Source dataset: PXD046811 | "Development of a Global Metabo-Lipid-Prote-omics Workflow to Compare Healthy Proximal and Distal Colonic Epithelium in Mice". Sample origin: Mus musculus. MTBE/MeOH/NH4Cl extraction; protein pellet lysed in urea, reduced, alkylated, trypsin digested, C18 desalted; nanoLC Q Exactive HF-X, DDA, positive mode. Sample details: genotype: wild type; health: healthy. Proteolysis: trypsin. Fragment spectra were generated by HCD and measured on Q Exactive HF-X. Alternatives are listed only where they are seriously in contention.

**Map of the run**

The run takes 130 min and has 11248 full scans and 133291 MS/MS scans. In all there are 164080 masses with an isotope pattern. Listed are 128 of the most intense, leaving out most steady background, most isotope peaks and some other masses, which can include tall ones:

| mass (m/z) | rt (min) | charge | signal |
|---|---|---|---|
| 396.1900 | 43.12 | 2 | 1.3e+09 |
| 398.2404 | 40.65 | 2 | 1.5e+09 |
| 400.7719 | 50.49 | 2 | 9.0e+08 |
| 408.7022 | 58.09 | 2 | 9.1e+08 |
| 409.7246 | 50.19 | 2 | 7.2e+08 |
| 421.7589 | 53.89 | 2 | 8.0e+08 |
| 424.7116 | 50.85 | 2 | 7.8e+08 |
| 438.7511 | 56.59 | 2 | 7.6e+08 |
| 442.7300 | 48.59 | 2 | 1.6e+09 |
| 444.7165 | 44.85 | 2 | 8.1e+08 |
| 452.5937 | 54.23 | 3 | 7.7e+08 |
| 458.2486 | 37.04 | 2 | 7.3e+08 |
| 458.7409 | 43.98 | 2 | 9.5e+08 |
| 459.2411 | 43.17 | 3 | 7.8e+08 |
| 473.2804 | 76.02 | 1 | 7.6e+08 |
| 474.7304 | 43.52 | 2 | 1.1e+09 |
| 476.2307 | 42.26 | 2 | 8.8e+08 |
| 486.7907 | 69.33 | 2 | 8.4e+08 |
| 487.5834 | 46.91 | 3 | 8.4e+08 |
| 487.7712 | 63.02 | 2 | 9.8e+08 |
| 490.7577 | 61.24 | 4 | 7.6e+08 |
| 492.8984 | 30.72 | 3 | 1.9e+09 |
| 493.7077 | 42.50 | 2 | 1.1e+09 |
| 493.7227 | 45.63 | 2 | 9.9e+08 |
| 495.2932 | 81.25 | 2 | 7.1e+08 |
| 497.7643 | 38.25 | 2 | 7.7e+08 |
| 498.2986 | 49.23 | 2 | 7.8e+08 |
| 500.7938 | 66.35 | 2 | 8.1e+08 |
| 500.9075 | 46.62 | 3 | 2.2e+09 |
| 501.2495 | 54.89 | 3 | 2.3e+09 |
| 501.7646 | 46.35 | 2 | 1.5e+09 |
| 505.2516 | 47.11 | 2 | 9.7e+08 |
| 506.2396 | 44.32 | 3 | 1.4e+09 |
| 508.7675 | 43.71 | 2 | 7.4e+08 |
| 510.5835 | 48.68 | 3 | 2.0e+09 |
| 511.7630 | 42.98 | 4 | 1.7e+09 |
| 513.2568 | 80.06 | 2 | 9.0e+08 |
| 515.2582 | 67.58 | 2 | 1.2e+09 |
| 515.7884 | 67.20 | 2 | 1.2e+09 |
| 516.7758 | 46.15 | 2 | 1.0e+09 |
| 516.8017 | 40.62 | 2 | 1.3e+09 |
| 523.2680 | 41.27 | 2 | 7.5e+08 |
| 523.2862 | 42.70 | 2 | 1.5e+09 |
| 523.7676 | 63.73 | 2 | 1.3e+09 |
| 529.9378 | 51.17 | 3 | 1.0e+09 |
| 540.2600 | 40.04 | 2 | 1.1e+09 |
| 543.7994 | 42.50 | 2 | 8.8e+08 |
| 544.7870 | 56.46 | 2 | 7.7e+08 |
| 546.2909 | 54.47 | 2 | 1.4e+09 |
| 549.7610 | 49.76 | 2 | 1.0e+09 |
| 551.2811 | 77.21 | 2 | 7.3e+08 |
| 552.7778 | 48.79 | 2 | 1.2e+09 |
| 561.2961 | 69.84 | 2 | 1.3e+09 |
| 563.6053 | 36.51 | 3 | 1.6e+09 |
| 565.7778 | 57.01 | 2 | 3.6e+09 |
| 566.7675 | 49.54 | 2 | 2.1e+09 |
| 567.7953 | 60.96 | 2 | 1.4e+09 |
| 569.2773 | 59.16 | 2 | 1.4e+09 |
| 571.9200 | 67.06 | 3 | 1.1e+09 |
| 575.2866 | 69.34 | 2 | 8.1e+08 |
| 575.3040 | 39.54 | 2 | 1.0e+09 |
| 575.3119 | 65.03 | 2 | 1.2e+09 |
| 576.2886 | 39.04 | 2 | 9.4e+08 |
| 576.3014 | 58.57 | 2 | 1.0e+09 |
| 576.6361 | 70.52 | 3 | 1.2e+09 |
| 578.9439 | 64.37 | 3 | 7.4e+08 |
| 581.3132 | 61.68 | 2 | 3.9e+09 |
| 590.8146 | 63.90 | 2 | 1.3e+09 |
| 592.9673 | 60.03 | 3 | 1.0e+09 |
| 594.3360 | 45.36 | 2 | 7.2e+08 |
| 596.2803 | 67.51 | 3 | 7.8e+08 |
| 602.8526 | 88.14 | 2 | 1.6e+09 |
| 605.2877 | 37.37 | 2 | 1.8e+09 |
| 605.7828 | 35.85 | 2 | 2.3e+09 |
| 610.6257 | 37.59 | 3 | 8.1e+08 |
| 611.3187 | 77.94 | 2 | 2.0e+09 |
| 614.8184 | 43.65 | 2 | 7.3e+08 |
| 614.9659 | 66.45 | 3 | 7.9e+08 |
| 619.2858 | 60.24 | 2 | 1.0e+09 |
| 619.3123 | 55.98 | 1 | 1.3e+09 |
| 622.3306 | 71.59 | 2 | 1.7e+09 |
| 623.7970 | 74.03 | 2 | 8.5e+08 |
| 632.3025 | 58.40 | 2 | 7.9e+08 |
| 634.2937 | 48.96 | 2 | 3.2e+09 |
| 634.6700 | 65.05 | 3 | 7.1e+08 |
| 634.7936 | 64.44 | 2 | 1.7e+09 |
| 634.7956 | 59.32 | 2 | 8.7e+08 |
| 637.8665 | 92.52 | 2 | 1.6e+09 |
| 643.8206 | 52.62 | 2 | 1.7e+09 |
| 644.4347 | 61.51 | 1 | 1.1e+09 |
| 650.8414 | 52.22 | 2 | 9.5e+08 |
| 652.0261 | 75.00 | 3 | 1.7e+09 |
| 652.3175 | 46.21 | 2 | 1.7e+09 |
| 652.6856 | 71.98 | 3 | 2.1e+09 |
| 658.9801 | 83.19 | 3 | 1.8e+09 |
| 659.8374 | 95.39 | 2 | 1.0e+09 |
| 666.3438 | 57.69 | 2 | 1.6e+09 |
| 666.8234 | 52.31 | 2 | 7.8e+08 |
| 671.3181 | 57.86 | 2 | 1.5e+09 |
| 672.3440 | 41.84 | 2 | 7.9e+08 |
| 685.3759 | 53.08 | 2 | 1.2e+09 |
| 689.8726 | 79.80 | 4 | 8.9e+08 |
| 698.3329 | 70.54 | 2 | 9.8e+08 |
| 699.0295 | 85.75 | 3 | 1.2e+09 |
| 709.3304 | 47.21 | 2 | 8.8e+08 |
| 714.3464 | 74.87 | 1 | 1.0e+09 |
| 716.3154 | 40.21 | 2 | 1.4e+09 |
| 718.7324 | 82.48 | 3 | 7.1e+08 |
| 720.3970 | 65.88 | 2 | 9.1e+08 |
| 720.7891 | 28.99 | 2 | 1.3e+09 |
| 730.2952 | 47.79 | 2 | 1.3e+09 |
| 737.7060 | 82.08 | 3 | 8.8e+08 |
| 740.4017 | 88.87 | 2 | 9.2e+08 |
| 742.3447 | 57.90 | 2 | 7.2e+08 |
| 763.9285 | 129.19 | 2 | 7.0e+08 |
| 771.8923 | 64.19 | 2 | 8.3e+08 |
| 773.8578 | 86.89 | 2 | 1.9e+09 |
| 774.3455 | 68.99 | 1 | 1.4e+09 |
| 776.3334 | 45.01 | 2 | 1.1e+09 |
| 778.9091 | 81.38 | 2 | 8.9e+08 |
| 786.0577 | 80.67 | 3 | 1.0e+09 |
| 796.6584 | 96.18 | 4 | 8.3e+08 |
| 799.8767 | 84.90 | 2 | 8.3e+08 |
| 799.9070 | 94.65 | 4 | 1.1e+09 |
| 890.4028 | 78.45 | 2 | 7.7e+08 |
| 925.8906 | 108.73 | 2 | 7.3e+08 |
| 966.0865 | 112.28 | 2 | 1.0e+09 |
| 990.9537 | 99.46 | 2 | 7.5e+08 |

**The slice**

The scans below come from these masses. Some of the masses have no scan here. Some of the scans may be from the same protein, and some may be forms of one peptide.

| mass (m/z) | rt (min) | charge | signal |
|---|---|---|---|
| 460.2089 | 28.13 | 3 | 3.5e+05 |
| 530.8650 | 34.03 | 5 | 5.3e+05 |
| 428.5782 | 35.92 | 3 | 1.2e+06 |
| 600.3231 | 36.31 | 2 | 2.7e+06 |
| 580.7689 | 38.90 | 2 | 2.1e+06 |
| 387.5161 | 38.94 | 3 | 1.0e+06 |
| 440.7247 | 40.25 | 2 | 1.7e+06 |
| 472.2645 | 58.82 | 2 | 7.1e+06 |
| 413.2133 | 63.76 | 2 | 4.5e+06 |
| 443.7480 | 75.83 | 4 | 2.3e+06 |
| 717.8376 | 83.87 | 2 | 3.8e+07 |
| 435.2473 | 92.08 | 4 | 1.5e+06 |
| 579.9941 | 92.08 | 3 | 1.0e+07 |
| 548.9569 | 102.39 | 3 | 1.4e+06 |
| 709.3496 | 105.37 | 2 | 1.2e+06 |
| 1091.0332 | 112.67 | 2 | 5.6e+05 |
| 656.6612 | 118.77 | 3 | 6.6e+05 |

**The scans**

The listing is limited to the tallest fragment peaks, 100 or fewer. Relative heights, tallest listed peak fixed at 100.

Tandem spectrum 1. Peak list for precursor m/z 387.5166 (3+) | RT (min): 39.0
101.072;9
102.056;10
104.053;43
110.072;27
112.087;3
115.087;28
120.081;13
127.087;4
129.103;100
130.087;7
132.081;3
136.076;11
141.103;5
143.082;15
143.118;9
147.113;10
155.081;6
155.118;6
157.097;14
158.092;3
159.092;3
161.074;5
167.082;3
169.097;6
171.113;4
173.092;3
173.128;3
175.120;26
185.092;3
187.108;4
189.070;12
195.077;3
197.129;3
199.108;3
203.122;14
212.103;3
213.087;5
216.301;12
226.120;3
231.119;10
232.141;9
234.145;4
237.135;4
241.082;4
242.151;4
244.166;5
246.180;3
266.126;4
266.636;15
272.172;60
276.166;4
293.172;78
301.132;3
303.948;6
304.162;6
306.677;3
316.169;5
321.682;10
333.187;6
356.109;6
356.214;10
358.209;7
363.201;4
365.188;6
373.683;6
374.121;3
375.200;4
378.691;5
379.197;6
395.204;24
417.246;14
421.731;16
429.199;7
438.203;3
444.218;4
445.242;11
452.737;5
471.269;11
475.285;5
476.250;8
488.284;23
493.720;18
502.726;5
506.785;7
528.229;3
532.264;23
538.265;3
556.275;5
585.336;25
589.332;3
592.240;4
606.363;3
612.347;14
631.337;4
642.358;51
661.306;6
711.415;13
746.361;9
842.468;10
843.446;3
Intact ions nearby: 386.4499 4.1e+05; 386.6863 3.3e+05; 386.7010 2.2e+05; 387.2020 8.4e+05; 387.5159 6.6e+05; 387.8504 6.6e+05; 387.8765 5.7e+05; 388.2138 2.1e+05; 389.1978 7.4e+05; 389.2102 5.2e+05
Ranked matches:
1. GVEEDVHYGR: very high
Protein: Kinase (Itpkb, B2RXC2)
Peaks accounted for: 175.120 = y1, 232.141 = y2, 395.204 = y3, 532.264 = y4, 266.636 = y4^2, 631.337 = y5, 316.169 = y5^2, 746.361 = y6, 373.683 = y6^2, 438.203 = y7^2, 502.726 = y8^2, 157.097 = b2, 493.720 = b9^2, 158.092 = y1-17, 429.199 = y7-18^2, 129.103 = a2, 356.109 = internal EED-18, 374.121 = internal EED, 102.056 = imm E, 110.072 = imm H, 112.087 = imm R-17, 136.076 = imm Y
Probable second peptide in the scan: MGPAIER, charge 2, m/z 387.20; its peaks: 189.070 = b2, 304.162 = y2, 417.246 = y3, 488.284 = y4, 585.336 = y5, 642.358 = y6

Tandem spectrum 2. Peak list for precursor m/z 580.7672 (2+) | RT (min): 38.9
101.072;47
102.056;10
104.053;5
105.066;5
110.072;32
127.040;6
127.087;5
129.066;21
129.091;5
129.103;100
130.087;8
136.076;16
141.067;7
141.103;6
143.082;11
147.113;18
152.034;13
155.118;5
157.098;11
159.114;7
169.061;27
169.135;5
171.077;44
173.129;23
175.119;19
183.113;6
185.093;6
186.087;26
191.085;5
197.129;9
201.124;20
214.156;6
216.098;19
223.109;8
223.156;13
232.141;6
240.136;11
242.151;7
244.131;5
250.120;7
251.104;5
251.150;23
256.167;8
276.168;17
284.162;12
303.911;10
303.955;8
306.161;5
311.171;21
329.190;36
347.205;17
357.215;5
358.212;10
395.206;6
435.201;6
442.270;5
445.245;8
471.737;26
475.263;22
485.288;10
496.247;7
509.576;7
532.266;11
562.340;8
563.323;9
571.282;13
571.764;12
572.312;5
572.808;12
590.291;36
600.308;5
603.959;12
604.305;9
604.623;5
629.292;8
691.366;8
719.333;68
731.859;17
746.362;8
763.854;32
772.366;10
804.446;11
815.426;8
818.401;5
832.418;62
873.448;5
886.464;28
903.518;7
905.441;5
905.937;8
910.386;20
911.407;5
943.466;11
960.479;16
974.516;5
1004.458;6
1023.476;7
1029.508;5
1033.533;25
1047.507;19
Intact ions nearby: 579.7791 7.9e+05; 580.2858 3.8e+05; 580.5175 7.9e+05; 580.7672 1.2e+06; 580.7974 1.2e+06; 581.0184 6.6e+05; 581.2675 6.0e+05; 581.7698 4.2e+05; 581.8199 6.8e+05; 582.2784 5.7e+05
Same neutral mass as scan 1, in a different charge state and at about the same time. Recurring here: scan 1's b2, y1, y2, y3, y4 and y6.
Ranked matches:
1. GVEEDVHYGR: high
Protein: Kinase (Itpkb, B2RXC2)
Peaks accounted for: 175.119 = y1, 232.141 = y2, 395.206 = y3, 532.266 = y4, 746.362 = y6, 1004.458 = y8, 157.098 = b2, 129.103 = a2, 571.764 = precursor-18^2, 102.056 = imm E, 110.072 = imm H, 136.076 = imm Y
Probable second peptide in the scan: LSQLEDQATR, charge 2, m/z 580.80; its peaks: 201.124 = b2, 276.168 = y2, 347.205 = y3, 442.270 = b4, 475.263 = y4, 590.291 = y5, 719.333 = y6, 832.418 = y7, 960.479 = y8, 1047.507 = y9

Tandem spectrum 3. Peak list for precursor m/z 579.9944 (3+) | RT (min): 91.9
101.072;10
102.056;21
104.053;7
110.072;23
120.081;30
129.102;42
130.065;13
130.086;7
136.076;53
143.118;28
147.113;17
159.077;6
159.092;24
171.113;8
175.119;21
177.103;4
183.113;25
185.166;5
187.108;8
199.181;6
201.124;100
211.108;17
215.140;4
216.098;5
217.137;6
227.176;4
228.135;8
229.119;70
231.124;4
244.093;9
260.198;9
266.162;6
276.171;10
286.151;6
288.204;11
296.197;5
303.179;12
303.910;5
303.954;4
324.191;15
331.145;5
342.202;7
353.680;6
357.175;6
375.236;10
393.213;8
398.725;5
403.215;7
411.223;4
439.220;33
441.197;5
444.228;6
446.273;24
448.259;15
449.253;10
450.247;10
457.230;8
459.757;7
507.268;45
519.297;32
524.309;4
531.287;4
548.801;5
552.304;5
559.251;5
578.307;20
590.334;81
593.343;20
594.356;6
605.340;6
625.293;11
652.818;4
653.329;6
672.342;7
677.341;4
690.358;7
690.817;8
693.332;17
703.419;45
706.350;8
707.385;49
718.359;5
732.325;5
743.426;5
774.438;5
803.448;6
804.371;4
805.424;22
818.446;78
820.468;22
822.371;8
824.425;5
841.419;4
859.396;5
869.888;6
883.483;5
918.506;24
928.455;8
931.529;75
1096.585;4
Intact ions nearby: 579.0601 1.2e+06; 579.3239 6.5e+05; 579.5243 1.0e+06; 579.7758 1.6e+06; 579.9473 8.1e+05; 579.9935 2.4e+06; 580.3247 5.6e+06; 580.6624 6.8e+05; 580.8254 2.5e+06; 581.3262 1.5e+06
Ranked matches:
1. KHPEVDVLINFASLR: very high
Protein: ATP-citrate synthase (Acly, Q91V92)
Peaks accounted for: 175.119 = y1, 288.204 = y2, 375.236 = y3, 446.273 = y4, 593.343 = y5, 707.385 = y6, 820.468 = y7, 266.162 = b2, 706.350 = b6, 353.680 = b6^2, 805.424 = b7, 403.215 = b7^2, 918.506 = b8, 459.757 = b8^2, 690.358 = y6-17, 803.448 = y7-17, 102.056 = imm E, 110.072 = imm H, 120.081 = imm F
Probable second peptide in the scan: EVLDIAAGMIK, charge 2, m/z 580.33; its peaks: 147.113 = y1, 229.119 = b2, 260.198 = y2, 342.202 = b3, 448.259 = y4, 457.230 = b4, 519.297 = y5, 590.334 = y6, 703.419 = y7, 818.446 = y8, 931.529 = y9

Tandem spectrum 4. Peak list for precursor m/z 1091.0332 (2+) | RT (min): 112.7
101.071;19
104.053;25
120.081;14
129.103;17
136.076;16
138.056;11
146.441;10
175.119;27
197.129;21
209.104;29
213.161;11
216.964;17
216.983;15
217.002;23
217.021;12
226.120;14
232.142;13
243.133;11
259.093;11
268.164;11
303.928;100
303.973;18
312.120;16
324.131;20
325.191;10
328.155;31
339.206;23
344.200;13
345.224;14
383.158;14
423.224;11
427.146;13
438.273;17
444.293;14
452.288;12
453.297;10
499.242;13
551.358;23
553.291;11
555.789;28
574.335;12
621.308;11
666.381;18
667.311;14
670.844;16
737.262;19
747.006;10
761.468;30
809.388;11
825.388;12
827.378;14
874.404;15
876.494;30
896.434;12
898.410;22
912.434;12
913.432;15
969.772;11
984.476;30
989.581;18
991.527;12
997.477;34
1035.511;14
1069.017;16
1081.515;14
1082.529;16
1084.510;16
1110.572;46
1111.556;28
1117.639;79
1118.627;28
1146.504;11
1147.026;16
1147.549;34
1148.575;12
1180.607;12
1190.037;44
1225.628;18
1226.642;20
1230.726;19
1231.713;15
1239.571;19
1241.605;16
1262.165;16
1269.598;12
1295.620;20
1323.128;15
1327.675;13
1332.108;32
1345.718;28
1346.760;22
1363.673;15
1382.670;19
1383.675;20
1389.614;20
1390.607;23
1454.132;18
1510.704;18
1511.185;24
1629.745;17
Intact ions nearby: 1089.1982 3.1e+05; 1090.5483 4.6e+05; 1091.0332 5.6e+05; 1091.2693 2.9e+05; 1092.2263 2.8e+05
Ranked matches:
1. EEADEYVDIGALN[Deamidated]GIFVLGR: very high
Protein: ATP-citrate synthase (Acly, Q91V92)
Peaks accounted for: 175.119 = y1, 232.142 = y2, 345.224 = y3, 444.293 = y4, 761.468 = y7, 876.494 = y8, 989.581 = y9, 1117.639 = y11, 1230.726 = y12, 259.093 = b2, 737.262 = b6, 574.335 = y5-17, 312.120 = b3-18, 427.146 = b4-18, 1082.529 = precursor-17^2, 120.081 = imm F, 136.076 = imm Y

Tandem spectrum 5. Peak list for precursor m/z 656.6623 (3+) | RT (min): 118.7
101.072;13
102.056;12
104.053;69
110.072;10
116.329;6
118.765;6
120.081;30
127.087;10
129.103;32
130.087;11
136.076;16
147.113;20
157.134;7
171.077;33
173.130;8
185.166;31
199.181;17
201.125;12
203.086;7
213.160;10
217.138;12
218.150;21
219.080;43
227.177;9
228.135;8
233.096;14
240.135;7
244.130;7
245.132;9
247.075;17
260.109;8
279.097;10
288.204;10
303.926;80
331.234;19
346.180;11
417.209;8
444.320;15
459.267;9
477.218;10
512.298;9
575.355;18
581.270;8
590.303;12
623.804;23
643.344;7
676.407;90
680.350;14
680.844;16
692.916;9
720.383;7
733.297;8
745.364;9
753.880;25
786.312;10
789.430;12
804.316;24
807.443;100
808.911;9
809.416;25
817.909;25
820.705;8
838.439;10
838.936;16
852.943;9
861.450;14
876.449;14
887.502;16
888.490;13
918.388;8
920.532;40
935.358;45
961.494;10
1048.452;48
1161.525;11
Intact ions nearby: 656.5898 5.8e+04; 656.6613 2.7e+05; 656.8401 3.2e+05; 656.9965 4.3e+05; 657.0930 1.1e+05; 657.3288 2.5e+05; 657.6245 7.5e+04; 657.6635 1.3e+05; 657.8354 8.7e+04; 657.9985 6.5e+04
Ranked matches:
1. DMENDKAMLIMTMLLAK: very high
Protein: BH3-interacting domain death agonist (Bid, P70444)
Peaks accounted for: 147.113 = y1, 218.150 = y2, 331.234 = y3, 444.320 = y4, 575.355 = y5, 676.407 = y6, 807.443 = y7, 920.532 = y8, 861.450 = y15^2, 247.075 = b2, 733.297 = b6, 804.316 = b7, 935.358 = b8, 1048.452 = b9, 1161.525 = b10, 581.270 = b10^2, 129.103 = y1-18, 130.087 = y1-17, 201.125 = y2-17, 789.430 = y7-18, 852.943 = y15-17^2, 786.312 = b7-18, 219.080 = a2, 199.181 = internal LI-28, 203.086 = internal AM, 217.138 = internal ML-28, 227.177 = internal LI, 233.096 = internal MT, 244.130 = internal DK, 245.132 = internal ML, 346.180 = internal IMT, 459.267 = internal LIMT, 477.218 = internal IMTM, 102.056 = imm E, 104.053 = imm M

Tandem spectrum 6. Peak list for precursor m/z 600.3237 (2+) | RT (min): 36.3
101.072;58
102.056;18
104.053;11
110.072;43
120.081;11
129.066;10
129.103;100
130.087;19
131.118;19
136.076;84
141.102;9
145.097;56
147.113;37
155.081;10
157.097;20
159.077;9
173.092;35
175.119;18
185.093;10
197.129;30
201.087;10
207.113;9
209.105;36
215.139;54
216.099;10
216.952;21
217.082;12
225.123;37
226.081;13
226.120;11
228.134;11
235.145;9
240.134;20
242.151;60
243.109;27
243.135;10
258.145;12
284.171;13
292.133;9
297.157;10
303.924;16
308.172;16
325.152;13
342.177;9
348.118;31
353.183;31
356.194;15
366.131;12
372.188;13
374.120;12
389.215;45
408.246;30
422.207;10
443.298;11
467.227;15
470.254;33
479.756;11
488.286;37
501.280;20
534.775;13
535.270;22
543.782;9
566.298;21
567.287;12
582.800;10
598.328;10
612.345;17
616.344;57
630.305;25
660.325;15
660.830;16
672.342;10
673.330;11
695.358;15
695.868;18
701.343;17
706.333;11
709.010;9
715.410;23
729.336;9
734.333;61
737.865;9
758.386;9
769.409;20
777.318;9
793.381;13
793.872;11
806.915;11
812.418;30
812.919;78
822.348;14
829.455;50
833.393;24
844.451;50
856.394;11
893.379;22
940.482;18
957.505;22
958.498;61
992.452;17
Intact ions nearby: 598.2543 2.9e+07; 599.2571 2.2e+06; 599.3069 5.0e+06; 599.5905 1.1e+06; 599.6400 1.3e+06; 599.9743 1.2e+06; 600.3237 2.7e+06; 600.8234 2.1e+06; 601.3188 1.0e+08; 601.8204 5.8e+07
Ranked matches:
1. ELQNVQVNQK: very high
Protein: Kinase (Itpkb, B2RXC2)
Peaks accounted for: 147.113 = y1, 389.215 = y3, 488.286 = y4, 616.344 = y5, 715.410 = y6, 829.455 = y7, 957.505 = y8, 243.135 = b2, 129.103 = y1-18, 130.087 = y1-17, 258.145 = y2-17, 372.188 = y3-17, 812.418 = y7-17, 940.482 = y8-17, 225.123 = b2-18, 353.183 = b3-18, 467.227 = b4-18, 566.298 = b5-18, 102.056 = a1, 215.139 = a2, 342.177 = internal QNV, 356.194 = internal LQN, 101.072 = imm Q

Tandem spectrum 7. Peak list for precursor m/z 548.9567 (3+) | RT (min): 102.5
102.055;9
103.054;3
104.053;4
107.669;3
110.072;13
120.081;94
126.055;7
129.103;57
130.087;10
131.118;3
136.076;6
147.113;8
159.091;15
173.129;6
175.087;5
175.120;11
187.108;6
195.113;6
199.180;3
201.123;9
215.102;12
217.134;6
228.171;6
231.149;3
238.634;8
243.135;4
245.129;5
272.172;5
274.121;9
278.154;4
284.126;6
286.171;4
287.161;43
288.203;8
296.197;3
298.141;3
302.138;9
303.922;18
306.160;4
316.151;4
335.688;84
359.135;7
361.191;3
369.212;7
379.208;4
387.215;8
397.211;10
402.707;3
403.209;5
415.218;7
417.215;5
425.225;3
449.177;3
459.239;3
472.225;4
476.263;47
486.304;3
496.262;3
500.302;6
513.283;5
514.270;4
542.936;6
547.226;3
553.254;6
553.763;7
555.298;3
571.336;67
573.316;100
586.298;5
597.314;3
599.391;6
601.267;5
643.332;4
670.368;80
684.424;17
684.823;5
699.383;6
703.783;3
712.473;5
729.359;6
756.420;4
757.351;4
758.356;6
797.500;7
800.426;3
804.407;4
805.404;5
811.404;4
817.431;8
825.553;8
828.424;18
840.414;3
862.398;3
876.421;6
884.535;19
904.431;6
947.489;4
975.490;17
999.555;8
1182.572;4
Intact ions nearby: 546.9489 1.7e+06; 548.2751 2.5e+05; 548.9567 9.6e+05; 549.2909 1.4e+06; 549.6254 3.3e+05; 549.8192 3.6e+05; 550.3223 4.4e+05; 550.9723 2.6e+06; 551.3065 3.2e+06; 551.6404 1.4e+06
Ranked matches:
1. VKWGDIEFPPPFGR: very high
Protein: ATP-citrate synthase (Acly, Q91V92)
Peaks accounted for: 175.120 = y1, 379.208 = y3, 476.263 = y4, 238.634 = y4^2, 573.316 = y5, 287.161 = y5^2, 670.368 = y6, 335.688 = y6^2, 817.431 = y7, 228.171 = b2, 586.298 = b5, 699.383 = b6, 828.424 = b7, 975.490 = b8, 459.239 = y4-17, 811.404 = b7-17, 800.426 = a7, 195.113 = internal PP, 217.134 = internal FP-28, 243.135 = internal IE, 245.129 = internal FP, 359.135 = internal WGD, 102.055 = imm E, 120.081 = imm F, 159.091 = imm W
Probable second peptide in the scan: VDSLIPWIR, charge 2, m/z 549.82; its peaks: 215.102 = b2, 288.203 = y2, 415.218 = b4, 571.336 = y4, 684.424 = y5, 797.500 = y6, 884.535 = y7

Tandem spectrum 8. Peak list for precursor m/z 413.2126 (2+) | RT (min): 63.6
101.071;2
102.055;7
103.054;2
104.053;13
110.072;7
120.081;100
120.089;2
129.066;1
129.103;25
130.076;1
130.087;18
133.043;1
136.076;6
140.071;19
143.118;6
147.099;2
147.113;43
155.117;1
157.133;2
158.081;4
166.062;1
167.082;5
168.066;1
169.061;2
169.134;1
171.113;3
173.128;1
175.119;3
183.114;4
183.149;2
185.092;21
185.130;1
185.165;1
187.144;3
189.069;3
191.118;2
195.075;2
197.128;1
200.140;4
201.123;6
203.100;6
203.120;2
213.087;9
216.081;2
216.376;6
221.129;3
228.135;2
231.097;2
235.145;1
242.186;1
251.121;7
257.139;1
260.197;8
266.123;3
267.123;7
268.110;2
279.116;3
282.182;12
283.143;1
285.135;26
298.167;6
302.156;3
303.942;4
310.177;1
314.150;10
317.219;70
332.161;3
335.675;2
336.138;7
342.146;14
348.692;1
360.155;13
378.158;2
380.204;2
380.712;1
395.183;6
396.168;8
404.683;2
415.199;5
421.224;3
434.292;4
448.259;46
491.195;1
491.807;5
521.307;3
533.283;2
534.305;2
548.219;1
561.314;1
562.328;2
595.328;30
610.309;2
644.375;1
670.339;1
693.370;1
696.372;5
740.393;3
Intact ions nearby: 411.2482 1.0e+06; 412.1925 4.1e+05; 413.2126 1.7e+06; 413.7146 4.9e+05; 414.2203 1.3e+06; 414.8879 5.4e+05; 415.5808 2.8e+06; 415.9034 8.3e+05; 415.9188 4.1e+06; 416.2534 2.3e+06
Ranked matches:
1. ETFMGLK: very high
Protein: Caspase-3 (Casp3, P70677)
Peaks accounted for: 147.113 = y1, 260.197 = y2, 317.219 = y3, 448.259 = y4, 595.328 = y5, 298.167 = y5^2, 696.372 = y6, 348.692 = y6^2, 231.097 = b2, 129.103 = y1-18, 130.087 = y1-17, 242.186 = y2-18, 213.087 = b2-18, 360.155 = b3-18, 491.195 = b4-18, 548.219 = b5-18, 102.055 = a1, 203.100 = a2, 143.118 = internal GL-28, 171.113 = internal GL, 189.069 = internal MG, 251.121 = internal FM-28, 279.116 = internal FM, 302.156 = internal MGL, 336.138 = internal FMG, 104.053 = imm M, 120.081 = imm F

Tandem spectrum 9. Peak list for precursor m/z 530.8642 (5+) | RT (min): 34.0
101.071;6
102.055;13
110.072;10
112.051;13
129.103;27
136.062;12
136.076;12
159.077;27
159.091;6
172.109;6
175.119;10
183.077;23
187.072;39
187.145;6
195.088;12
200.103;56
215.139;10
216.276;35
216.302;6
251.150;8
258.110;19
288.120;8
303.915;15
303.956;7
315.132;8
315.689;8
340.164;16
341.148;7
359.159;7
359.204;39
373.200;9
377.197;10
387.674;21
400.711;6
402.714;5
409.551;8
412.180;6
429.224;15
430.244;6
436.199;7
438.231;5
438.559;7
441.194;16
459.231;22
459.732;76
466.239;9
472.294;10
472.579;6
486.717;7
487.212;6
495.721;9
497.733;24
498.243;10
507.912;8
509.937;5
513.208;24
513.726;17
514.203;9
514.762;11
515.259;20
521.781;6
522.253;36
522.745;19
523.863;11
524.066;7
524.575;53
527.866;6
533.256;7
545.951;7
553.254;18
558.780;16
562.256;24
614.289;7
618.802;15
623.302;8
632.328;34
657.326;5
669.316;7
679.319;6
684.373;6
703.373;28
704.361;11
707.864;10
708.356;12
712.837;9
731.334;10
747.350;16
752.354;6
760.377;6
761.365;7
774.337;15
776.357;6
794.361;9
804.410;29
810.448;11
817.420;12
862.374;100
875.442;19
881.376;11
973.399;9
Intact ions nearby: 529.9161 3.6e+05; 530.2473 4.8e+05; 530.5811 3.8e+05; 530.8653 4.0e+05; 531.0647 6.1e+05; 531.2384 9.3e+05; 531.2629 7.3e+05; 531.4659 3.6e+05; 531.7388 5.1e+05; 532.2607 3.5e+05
Ranked matches:
1. GHTHVDKKPEPSTLEISDDKC[Carbamidomethyl]TR: very high
Protein: OTU domain-containing protein 4 (Otud4, B2RRE7)
Peaks accounted for: 175.119 = y1, 436.199 = y3, 679.319 = y5, 340.164 = y5^2, 794.361 = y6, 881.376 = y7, 441.194 = y7^2, 497.733 = y8^2, 562.256 = y9^2, 618.802 = y10^2, 669.316 = y11^2, 712.837 = y12^2, 761.365 = y13^2, 507.912 = y13^3, 195.088 = b2, 377.197 = b10^3, 409.551 = b11^3, 657.326 = b12^2, 438.559 = b12^3, 707.864 = b13^2, 509.937 = b14^3, 553.254 = y9-18^2, 752.354 = y13-18^2, 102.055 = imm E, 110.072 = imm H
Probable second peptide in the scan: DAATAVEQEK, charge 2, m/z 531.26; its peaks: 187.072 = b2, 258.110 = b3, 359.159 = b4, 533.256 = y4, 632.328 = y5, 804.410 = y7

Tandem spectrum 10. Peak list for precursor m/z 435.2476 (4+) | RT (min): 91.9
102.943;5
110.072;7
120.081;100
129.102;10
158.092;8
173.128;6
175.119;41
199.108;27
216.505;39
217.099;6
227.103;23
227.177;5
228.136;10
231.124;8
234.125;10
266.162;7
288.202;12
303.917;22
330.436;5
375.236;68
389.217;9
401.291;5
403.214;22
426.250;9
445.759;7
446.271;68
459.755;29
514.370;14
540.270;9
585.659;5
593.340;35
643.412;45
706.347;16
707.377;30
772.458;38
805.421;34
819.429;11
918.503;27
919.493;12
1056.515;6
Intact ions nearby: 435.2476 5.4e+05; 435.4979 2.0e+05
The same neutral mass as scan 3, at another charge and at about the same time. The peaks in common include that scan's b8, b8^2, y1, y2, y3, y4, y5 and y6.
Ranked matches:
1. KHPEVDVLINFASLR: very high
Protein: ATP-citrate synthase (Acly, Q91V92)
Peaks accounted for: 175.119 = y1, 288.202 = y2, 375.236 = y3, 446.271 = y4, 593.340 = y5, 707.377 = y6, 266.162 = b2, 706.347 = b6, 805.421 = b7, 403.214 = b7^2, 918.503 = b8, 459.755 = b8^2, 158.092 = y1-17, 199.108 = internal PE-28, 227.103 = internal PE, 227.177 = internal LI, 228.136 = internal IN, 110.072 = imm H, 120.081 = imm F

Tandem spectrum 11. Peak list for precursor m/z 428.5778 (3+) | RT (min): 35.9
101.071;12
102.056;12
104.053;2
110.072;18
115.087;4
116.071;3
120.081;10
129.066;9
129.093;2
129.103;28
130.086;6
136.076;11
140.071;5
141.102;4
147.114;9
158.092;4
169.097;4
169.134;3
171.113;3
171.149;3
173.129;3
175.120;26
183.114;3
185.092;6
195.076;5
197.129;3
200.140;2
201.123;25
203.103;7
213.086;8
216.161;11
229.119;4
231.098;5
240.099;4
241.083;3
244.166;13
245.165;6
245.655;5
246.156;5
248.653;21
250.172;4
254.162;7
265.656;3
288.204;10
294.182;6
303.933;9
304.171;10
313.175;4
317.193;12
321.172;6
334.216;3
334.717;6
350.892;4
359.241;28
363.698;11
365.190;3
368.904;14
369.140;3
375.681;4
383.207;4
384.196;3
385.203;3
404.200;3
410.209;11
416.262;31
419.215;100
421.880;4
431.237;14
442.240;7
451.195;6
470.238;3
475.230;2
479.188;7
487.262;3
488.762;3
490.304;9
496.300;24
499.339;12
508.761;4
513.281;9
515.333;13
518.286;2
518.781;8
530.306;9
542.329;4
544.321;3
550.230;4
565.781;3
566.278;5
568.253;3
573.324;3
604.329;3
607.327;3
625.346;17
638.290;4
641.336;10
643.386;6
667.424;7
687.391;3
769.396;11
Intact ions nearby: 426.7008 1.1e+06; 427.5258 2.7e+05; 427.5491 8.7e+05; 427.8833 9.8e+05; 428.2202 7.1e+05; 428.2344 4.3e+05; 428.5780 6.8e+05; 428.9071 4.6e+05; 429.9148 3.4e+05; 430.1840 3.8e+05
Ranked matches:
1. LRGDAQQVVAAR: very high
Protein: Kinase (Itpkb, B2RXC2)
Peaks accounted for: 175.120 = y1, 246.156 = y2, 317.193 = y3, 416.262 = y4, 515.333 = y5, 643.386 = y6, 442.240 = b4, 513.281 = b5, 641.336 = b6, 321.172 = b6^2, 769.396 = b7, 385.203 = b7^2, 158.092 = y1-17, 101.071 = imm Q

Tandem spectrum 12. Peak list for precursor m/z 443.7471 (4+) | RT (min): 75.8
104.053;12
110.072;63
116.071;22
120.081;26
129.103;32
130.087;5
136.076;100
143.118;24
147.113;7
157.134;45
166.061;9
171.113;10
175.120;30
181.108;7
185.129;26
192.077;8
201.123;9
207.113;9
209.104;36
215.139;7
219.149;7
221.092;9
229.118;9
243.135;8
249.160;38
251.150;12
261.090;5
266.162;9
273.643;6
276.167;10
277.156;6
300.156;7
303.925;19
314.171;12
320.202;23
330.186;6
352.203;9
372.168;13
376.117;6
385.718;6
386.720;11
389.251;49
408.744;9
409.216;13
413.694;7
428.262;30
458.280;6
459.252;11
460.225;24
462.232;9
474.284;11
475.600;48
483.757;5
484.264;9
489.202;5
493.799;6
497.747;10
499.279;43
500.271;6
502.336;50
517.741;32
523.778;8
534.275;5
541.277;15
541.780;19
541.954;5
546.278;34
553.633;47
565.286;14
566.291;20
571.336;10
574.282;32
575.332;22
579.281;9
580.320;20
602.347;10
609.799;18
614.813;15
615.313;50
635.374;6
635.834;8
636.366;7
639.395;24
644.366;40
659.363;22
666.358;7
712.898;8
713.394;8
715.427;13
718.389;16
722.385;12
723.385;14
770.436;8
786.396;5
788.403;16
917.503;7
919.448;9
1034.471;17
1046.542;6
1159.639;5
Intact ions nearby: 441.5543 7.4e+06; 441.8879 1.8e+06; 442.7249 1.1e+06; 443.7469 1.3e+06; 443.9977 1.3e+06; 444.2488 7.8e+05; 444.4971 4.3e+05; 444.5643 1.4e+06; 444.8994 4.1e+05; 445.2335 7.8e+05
Ranked matches:
1. LYAHKLEFMHILTR: very high
Protein: Caspase-3 (Casp3, P70677)
Peaks accounted for: 175.120 = y1, 276.167 = y2, 389.251 = y3, 502.336 = y4, 639.395 = y5, 320.202 = y5^2, 770.436 = y6, 385.718 = y6^2, 917.503 = y7, 459.252 = y7^2, 1046.542 = y8, 523.778 = y8^2, 1159.639 = y9, 580.320 = y9^2, 644.366 = y10^2, 712.898 = y11^2, 475.600 = y11^3, 499.279 = y12^3, 553.633 = y13^3, 277.156 = b2, 330.186 = b3-18, 249.160 = a2, 181.108 = internal AH-28, 209.104 = internal AH, 215.139 = internal LT, 243.135 = internal LE, 251.150 = internal HI, 266.162 = internal HK, 372.168 = internal YAH, 104.053 = imm M, 110.072 = imm H, 120.081 = imm F, 136.076 = imm Y, 713.394 = y11^2+i
Probable second peptide in the scan: LALDMEIHAYR, charge 3, m/z 444.57; its peaks: 185.129 = b2, 546.278 = y4, 659.363 = y5, 788.403 = y6, 919.448 = y7, 1034.471 = y8

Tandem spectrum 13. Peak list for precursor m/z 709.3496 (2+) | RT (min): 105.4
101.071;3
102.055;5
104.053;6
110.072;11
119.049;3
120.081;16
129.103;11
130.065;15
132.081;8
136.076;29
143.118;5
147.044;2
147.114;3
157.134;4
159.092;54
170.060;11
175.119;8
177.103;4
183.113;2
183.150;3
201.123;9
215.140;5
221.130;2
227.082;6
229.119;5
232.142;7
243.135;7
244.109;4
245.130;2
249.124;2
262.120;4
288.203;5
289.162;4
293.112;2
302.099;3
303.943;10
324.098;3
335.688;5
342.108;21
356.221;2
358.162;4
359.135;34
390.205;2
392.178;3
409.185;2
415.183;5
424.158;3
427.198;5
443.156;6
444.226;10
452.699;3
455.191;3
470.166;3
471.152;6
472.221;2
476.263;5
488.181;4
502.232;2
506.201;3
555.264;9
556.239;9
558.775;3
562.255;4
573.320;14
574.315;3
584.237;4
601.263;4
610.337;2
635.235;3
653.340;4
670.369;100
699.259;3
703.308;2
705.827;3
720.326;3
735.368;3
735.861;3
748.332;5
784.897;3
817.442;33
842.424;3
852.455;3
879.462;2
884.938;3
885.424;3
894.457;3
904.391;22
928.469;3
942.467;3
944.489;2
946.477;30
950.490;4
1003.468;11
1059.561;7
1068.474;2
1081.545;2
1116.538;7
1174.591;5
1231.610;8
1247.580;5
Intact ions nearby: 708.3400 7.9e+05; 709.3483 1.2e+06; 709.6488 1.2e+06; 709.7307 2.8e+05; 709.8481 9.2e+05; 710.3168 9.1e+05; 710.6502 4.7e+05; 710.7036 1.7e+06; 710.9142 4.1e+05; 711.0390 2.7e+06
Against scan 7, this peptide measures about 227.16 Da lighter. The peaks in common include scan 7's y1, y4, y5, y6, y6^2 and y7. Shifted by that mass: scan 7's b5 to 359.135 (b3 here), b6 to 472.221 (b4 here), b7 to 601.263 (b5 here), b8 to 748.332 (b6 here).
Ranked matches:
1. WGDIEFPPPFGR: very high
Protein: ATP-citrate synthase (Acly, Q91V92)
Peaks accounted for: 175.119 = y1, 232.142 = y2, 476.263 = y4, 573.320 = y5, 670.369 = y6, 335.688 = y6^2, 817.442 = y7, 946.477 = y8, 1059.561 = y9, 1174.591 = y10, 1231.610 = y11, 244.109 = b2, 359.135 = b3, 472.221 = b4, 601.263 = b5, 748.332 = b6, 653.340 = y6-17, 928.469 = y8-18, 444.226 = a4, 201.123 = internal DI-28, 215.140 = internal IE-28, 229.119 = internal DI, 243.135 = internal IE, 245.130 = internal FP, 358.162 = internal DIE, 390.205 = internal IEF, 415.183 = internal GDIE, 102.055 = imm E, 120.081 = imm F, 159.092 = imm W
Probable second peptide in the scan: WGDEVEYMLVSFDHENR, charge 3, m/z 709.32; its peaks: 289.162 = y2, 488.181 = b4, 555.264 = y4, 904.391 = y7, 1003.468 = y8, 1247.580 = y10

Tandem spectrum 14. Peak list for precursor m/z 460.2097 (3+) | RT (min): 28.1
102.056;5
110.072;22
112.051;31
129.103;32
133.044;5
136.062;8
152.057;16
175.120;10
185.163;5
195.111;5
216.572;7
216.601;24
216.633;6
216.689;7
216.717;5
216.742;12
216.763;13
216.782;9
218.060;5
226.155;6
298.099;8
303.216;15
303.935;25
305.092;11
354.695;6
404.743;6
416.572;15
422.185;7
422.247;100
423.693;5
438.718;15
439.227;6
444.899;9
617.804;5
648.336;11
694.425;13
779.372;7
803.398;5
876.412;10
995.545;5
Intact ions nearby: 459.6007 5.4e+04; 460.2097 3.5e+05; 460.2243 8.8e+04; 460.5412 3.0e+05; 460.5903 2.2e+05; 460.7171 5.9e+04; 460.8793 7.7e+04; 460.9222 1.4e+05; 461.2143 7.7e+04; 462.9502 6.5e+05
Ranked matches:
1. C[Carbamidomethyl]GSPTPMETDKR: very high
Protein: Kinase (Itpkb, B2RXC2)
Peaks accounted for: 175.120 = y1, 303.216 = y2, 648.336 = y5, 779.372 = y6, 438.718 = y7^2, 218.060 = b2, 305.092 = b3, 133.044 = a1, 102.056 = imm E

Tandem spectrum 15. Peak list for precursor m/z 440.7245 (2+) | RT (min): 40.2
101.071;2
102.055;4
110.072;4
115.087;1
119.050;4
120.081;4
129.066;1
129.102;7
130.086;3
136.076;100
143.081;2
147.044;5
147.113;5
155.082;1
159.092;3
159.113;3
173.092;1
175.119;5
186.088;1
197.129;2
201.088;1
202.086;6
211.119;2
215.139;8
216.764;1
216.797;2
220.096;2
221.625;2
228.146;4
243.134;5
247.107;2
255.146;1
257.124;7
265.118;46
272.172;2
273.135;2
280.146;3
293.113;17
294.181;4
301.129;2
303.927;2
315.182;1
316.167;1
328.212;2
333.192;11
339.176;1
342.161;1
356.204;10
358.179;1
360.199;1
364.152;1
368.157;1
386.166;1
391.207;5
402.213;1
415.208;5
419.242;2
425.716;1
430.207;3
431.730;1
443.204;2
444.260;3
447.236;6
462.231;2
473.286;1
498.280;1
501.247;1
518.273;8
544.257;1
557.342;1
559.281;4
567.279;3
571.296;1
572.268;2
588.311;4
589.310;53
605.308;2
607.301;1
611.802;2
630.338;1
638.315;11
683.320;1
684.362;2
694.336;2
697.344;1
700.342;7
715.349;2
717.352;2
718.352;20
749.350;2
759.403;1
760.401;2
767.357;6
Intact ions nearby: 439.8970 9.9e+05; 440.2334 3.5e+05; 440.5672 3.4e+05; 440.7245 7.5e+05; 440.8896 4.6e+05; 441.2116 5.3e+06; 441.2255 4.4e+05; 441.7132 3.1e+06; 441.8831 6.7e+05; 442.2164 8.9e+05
Ranked matches:
1. IEAGSEFK: high
Protein: Death-associated protein kinase 3 (Dapk3, O54784)
Peaks accounted for: 147.113 = y1, 294.181 = y2, 567.279 = y5, 638.315 = y6, 767.357 = y7, 243.134 = b2, 129.102 = y1-18, 130.086 = y1-17, 749.350 = y7-18, 215.139 = a2, 102.055 = imm E, 120.081 = imm F
Probable second peptide in the scan: RLSSLSDPASER, charge 3, m/z 439.90; its peaks: 175.119 = y1, 444.260 = b4, 462.231 = y4, 557.342 = b5, 559.281 = y5, 759.403 = b7

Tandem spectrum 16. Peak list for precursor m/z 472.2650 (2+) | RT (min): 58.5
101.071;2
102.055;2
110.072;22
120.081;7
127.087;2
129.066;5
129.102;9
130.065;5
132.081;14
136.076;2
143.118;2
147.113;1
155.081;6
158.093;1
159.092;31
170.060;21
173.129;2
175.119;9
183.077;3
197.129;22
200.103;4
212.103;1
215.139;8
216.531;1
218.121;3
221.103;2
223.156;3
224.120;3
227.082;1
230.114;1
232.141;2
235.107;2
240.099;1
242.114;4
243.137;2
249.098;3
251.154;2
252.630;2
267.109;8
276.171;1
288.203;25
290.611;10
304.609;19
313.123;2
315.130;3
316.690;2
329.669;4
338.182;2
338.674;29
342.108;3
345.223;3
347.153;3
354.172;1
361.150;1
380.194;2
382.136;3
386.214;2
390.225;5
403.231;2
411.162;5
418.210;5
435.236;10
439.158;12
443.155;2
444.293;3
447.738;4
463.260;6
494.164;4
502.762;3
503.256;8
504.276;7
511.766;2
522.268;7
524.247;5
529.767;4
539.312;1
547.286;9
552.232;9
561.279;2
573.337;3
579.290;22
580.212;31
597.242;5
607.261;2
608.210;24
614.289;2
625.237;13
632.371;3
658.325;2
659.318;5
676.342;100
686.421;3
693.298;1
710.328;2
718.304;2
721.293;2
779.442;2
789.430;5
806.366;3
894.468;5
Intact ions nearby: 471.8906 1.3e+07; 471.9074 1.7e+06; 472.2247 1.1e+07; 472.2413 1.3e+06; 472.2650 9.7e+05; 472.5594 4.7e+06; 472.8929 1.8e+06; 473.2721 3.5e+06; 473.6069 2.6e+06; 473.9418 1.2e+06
Ranked matches:
1. QELEVLGR: high
Protein: BH3-interacting domain death agonist (Bid, P70444)
Peaks accounted for: 175.119 = y1, 232.141 = y2, 345.223 = y3, 444.293 = y4, 573.337 = y5, 686.421 = y6, 158.093 = y1-17, 240.099 = b2-18, 101.071 = a1, 230.114 = a2, 463.260 = precursor-18^2, 102.055 = imm E
Probable second peptide in the scan: WGDEHIPGSPYR, charge 3, m/z 471.89; its peaks: 338.182 = y2, 435.236 = y3, 522.268 = y4, 579.290 = y5, 625.237 = b5, 676.342 = y6, 789.430 = y7

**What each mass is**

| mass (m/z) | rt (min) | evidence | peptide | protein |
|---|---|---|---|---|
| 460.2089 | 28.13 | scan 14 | C[Carbamidomethyl]GSPTPMETDKR | Itpkb |
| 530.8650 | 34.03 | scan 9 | GHTHVDKKPEPSTLEISDDKC[Carbamidomethyl]TR | Otud4 |
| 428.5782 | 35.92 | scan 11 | LRGDAQQVVAAR | Itpkb |
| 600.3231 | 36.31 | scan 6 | ELQNVQVNQK | Itpkb |
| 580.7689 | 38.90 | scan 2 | GVEEDVHYGR | Itpkb |
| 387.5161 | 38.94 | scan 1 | GVEEDVHYGR | Itpkb |
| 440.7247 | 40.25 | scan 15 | IEAGSEFK | Dapk3 |
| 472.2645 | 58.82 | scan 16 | QELEVLGR | Bid |
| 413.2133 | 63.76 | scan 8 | ETFMGLK | Casp3 |
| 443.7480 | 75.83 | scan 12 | LYAHKLEFMHILTR | Casp3 |
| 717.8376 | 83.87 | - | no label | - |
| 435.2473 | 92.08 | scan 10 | KHPEVDVLINFASLR | Acly |
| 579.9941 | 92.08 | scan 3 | KHPEVDVLINFASLR | Acly |
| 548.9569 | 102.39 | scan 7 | VKWGDIEFPPPFGR | Acly |
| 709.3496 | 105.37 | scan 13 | WGDIEFPPPFGR | Acly |
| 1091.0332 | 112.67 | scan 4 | EEADEYVDIGALN[Deamidated]GIFVLGR | Acly |
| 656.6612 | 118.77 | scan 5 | DMENDKAMLIMTMLLAK | Bid |

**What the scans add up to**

- Scans 1, 2, 6, 11 and 14: 4 peptides of Kinase (Itpkb, B2RXC2). These scans cover residues 111-122, 142-151, 272-283 and 457-466 of its 942 residues.
- Scans 3, 4, 7, 10 and 13: 4 peptides of ATP-citrate synthase (Acly, Q91V92). These scans cover residues 231-244, 552-566 and 1036-1055 of its 1091 residues.
- Scans 5 and 16: 2 peptides of BH3-interacting domain death agonist (Bid, P70444). These scans cover residues 33-40 and 141-157 of its 195 residues.
- Scans 8 and 12: 2 peptides of Caspase-3 (Casp3, P70677). These scans cover residues 76-82 and 225-238 of its 277 residues.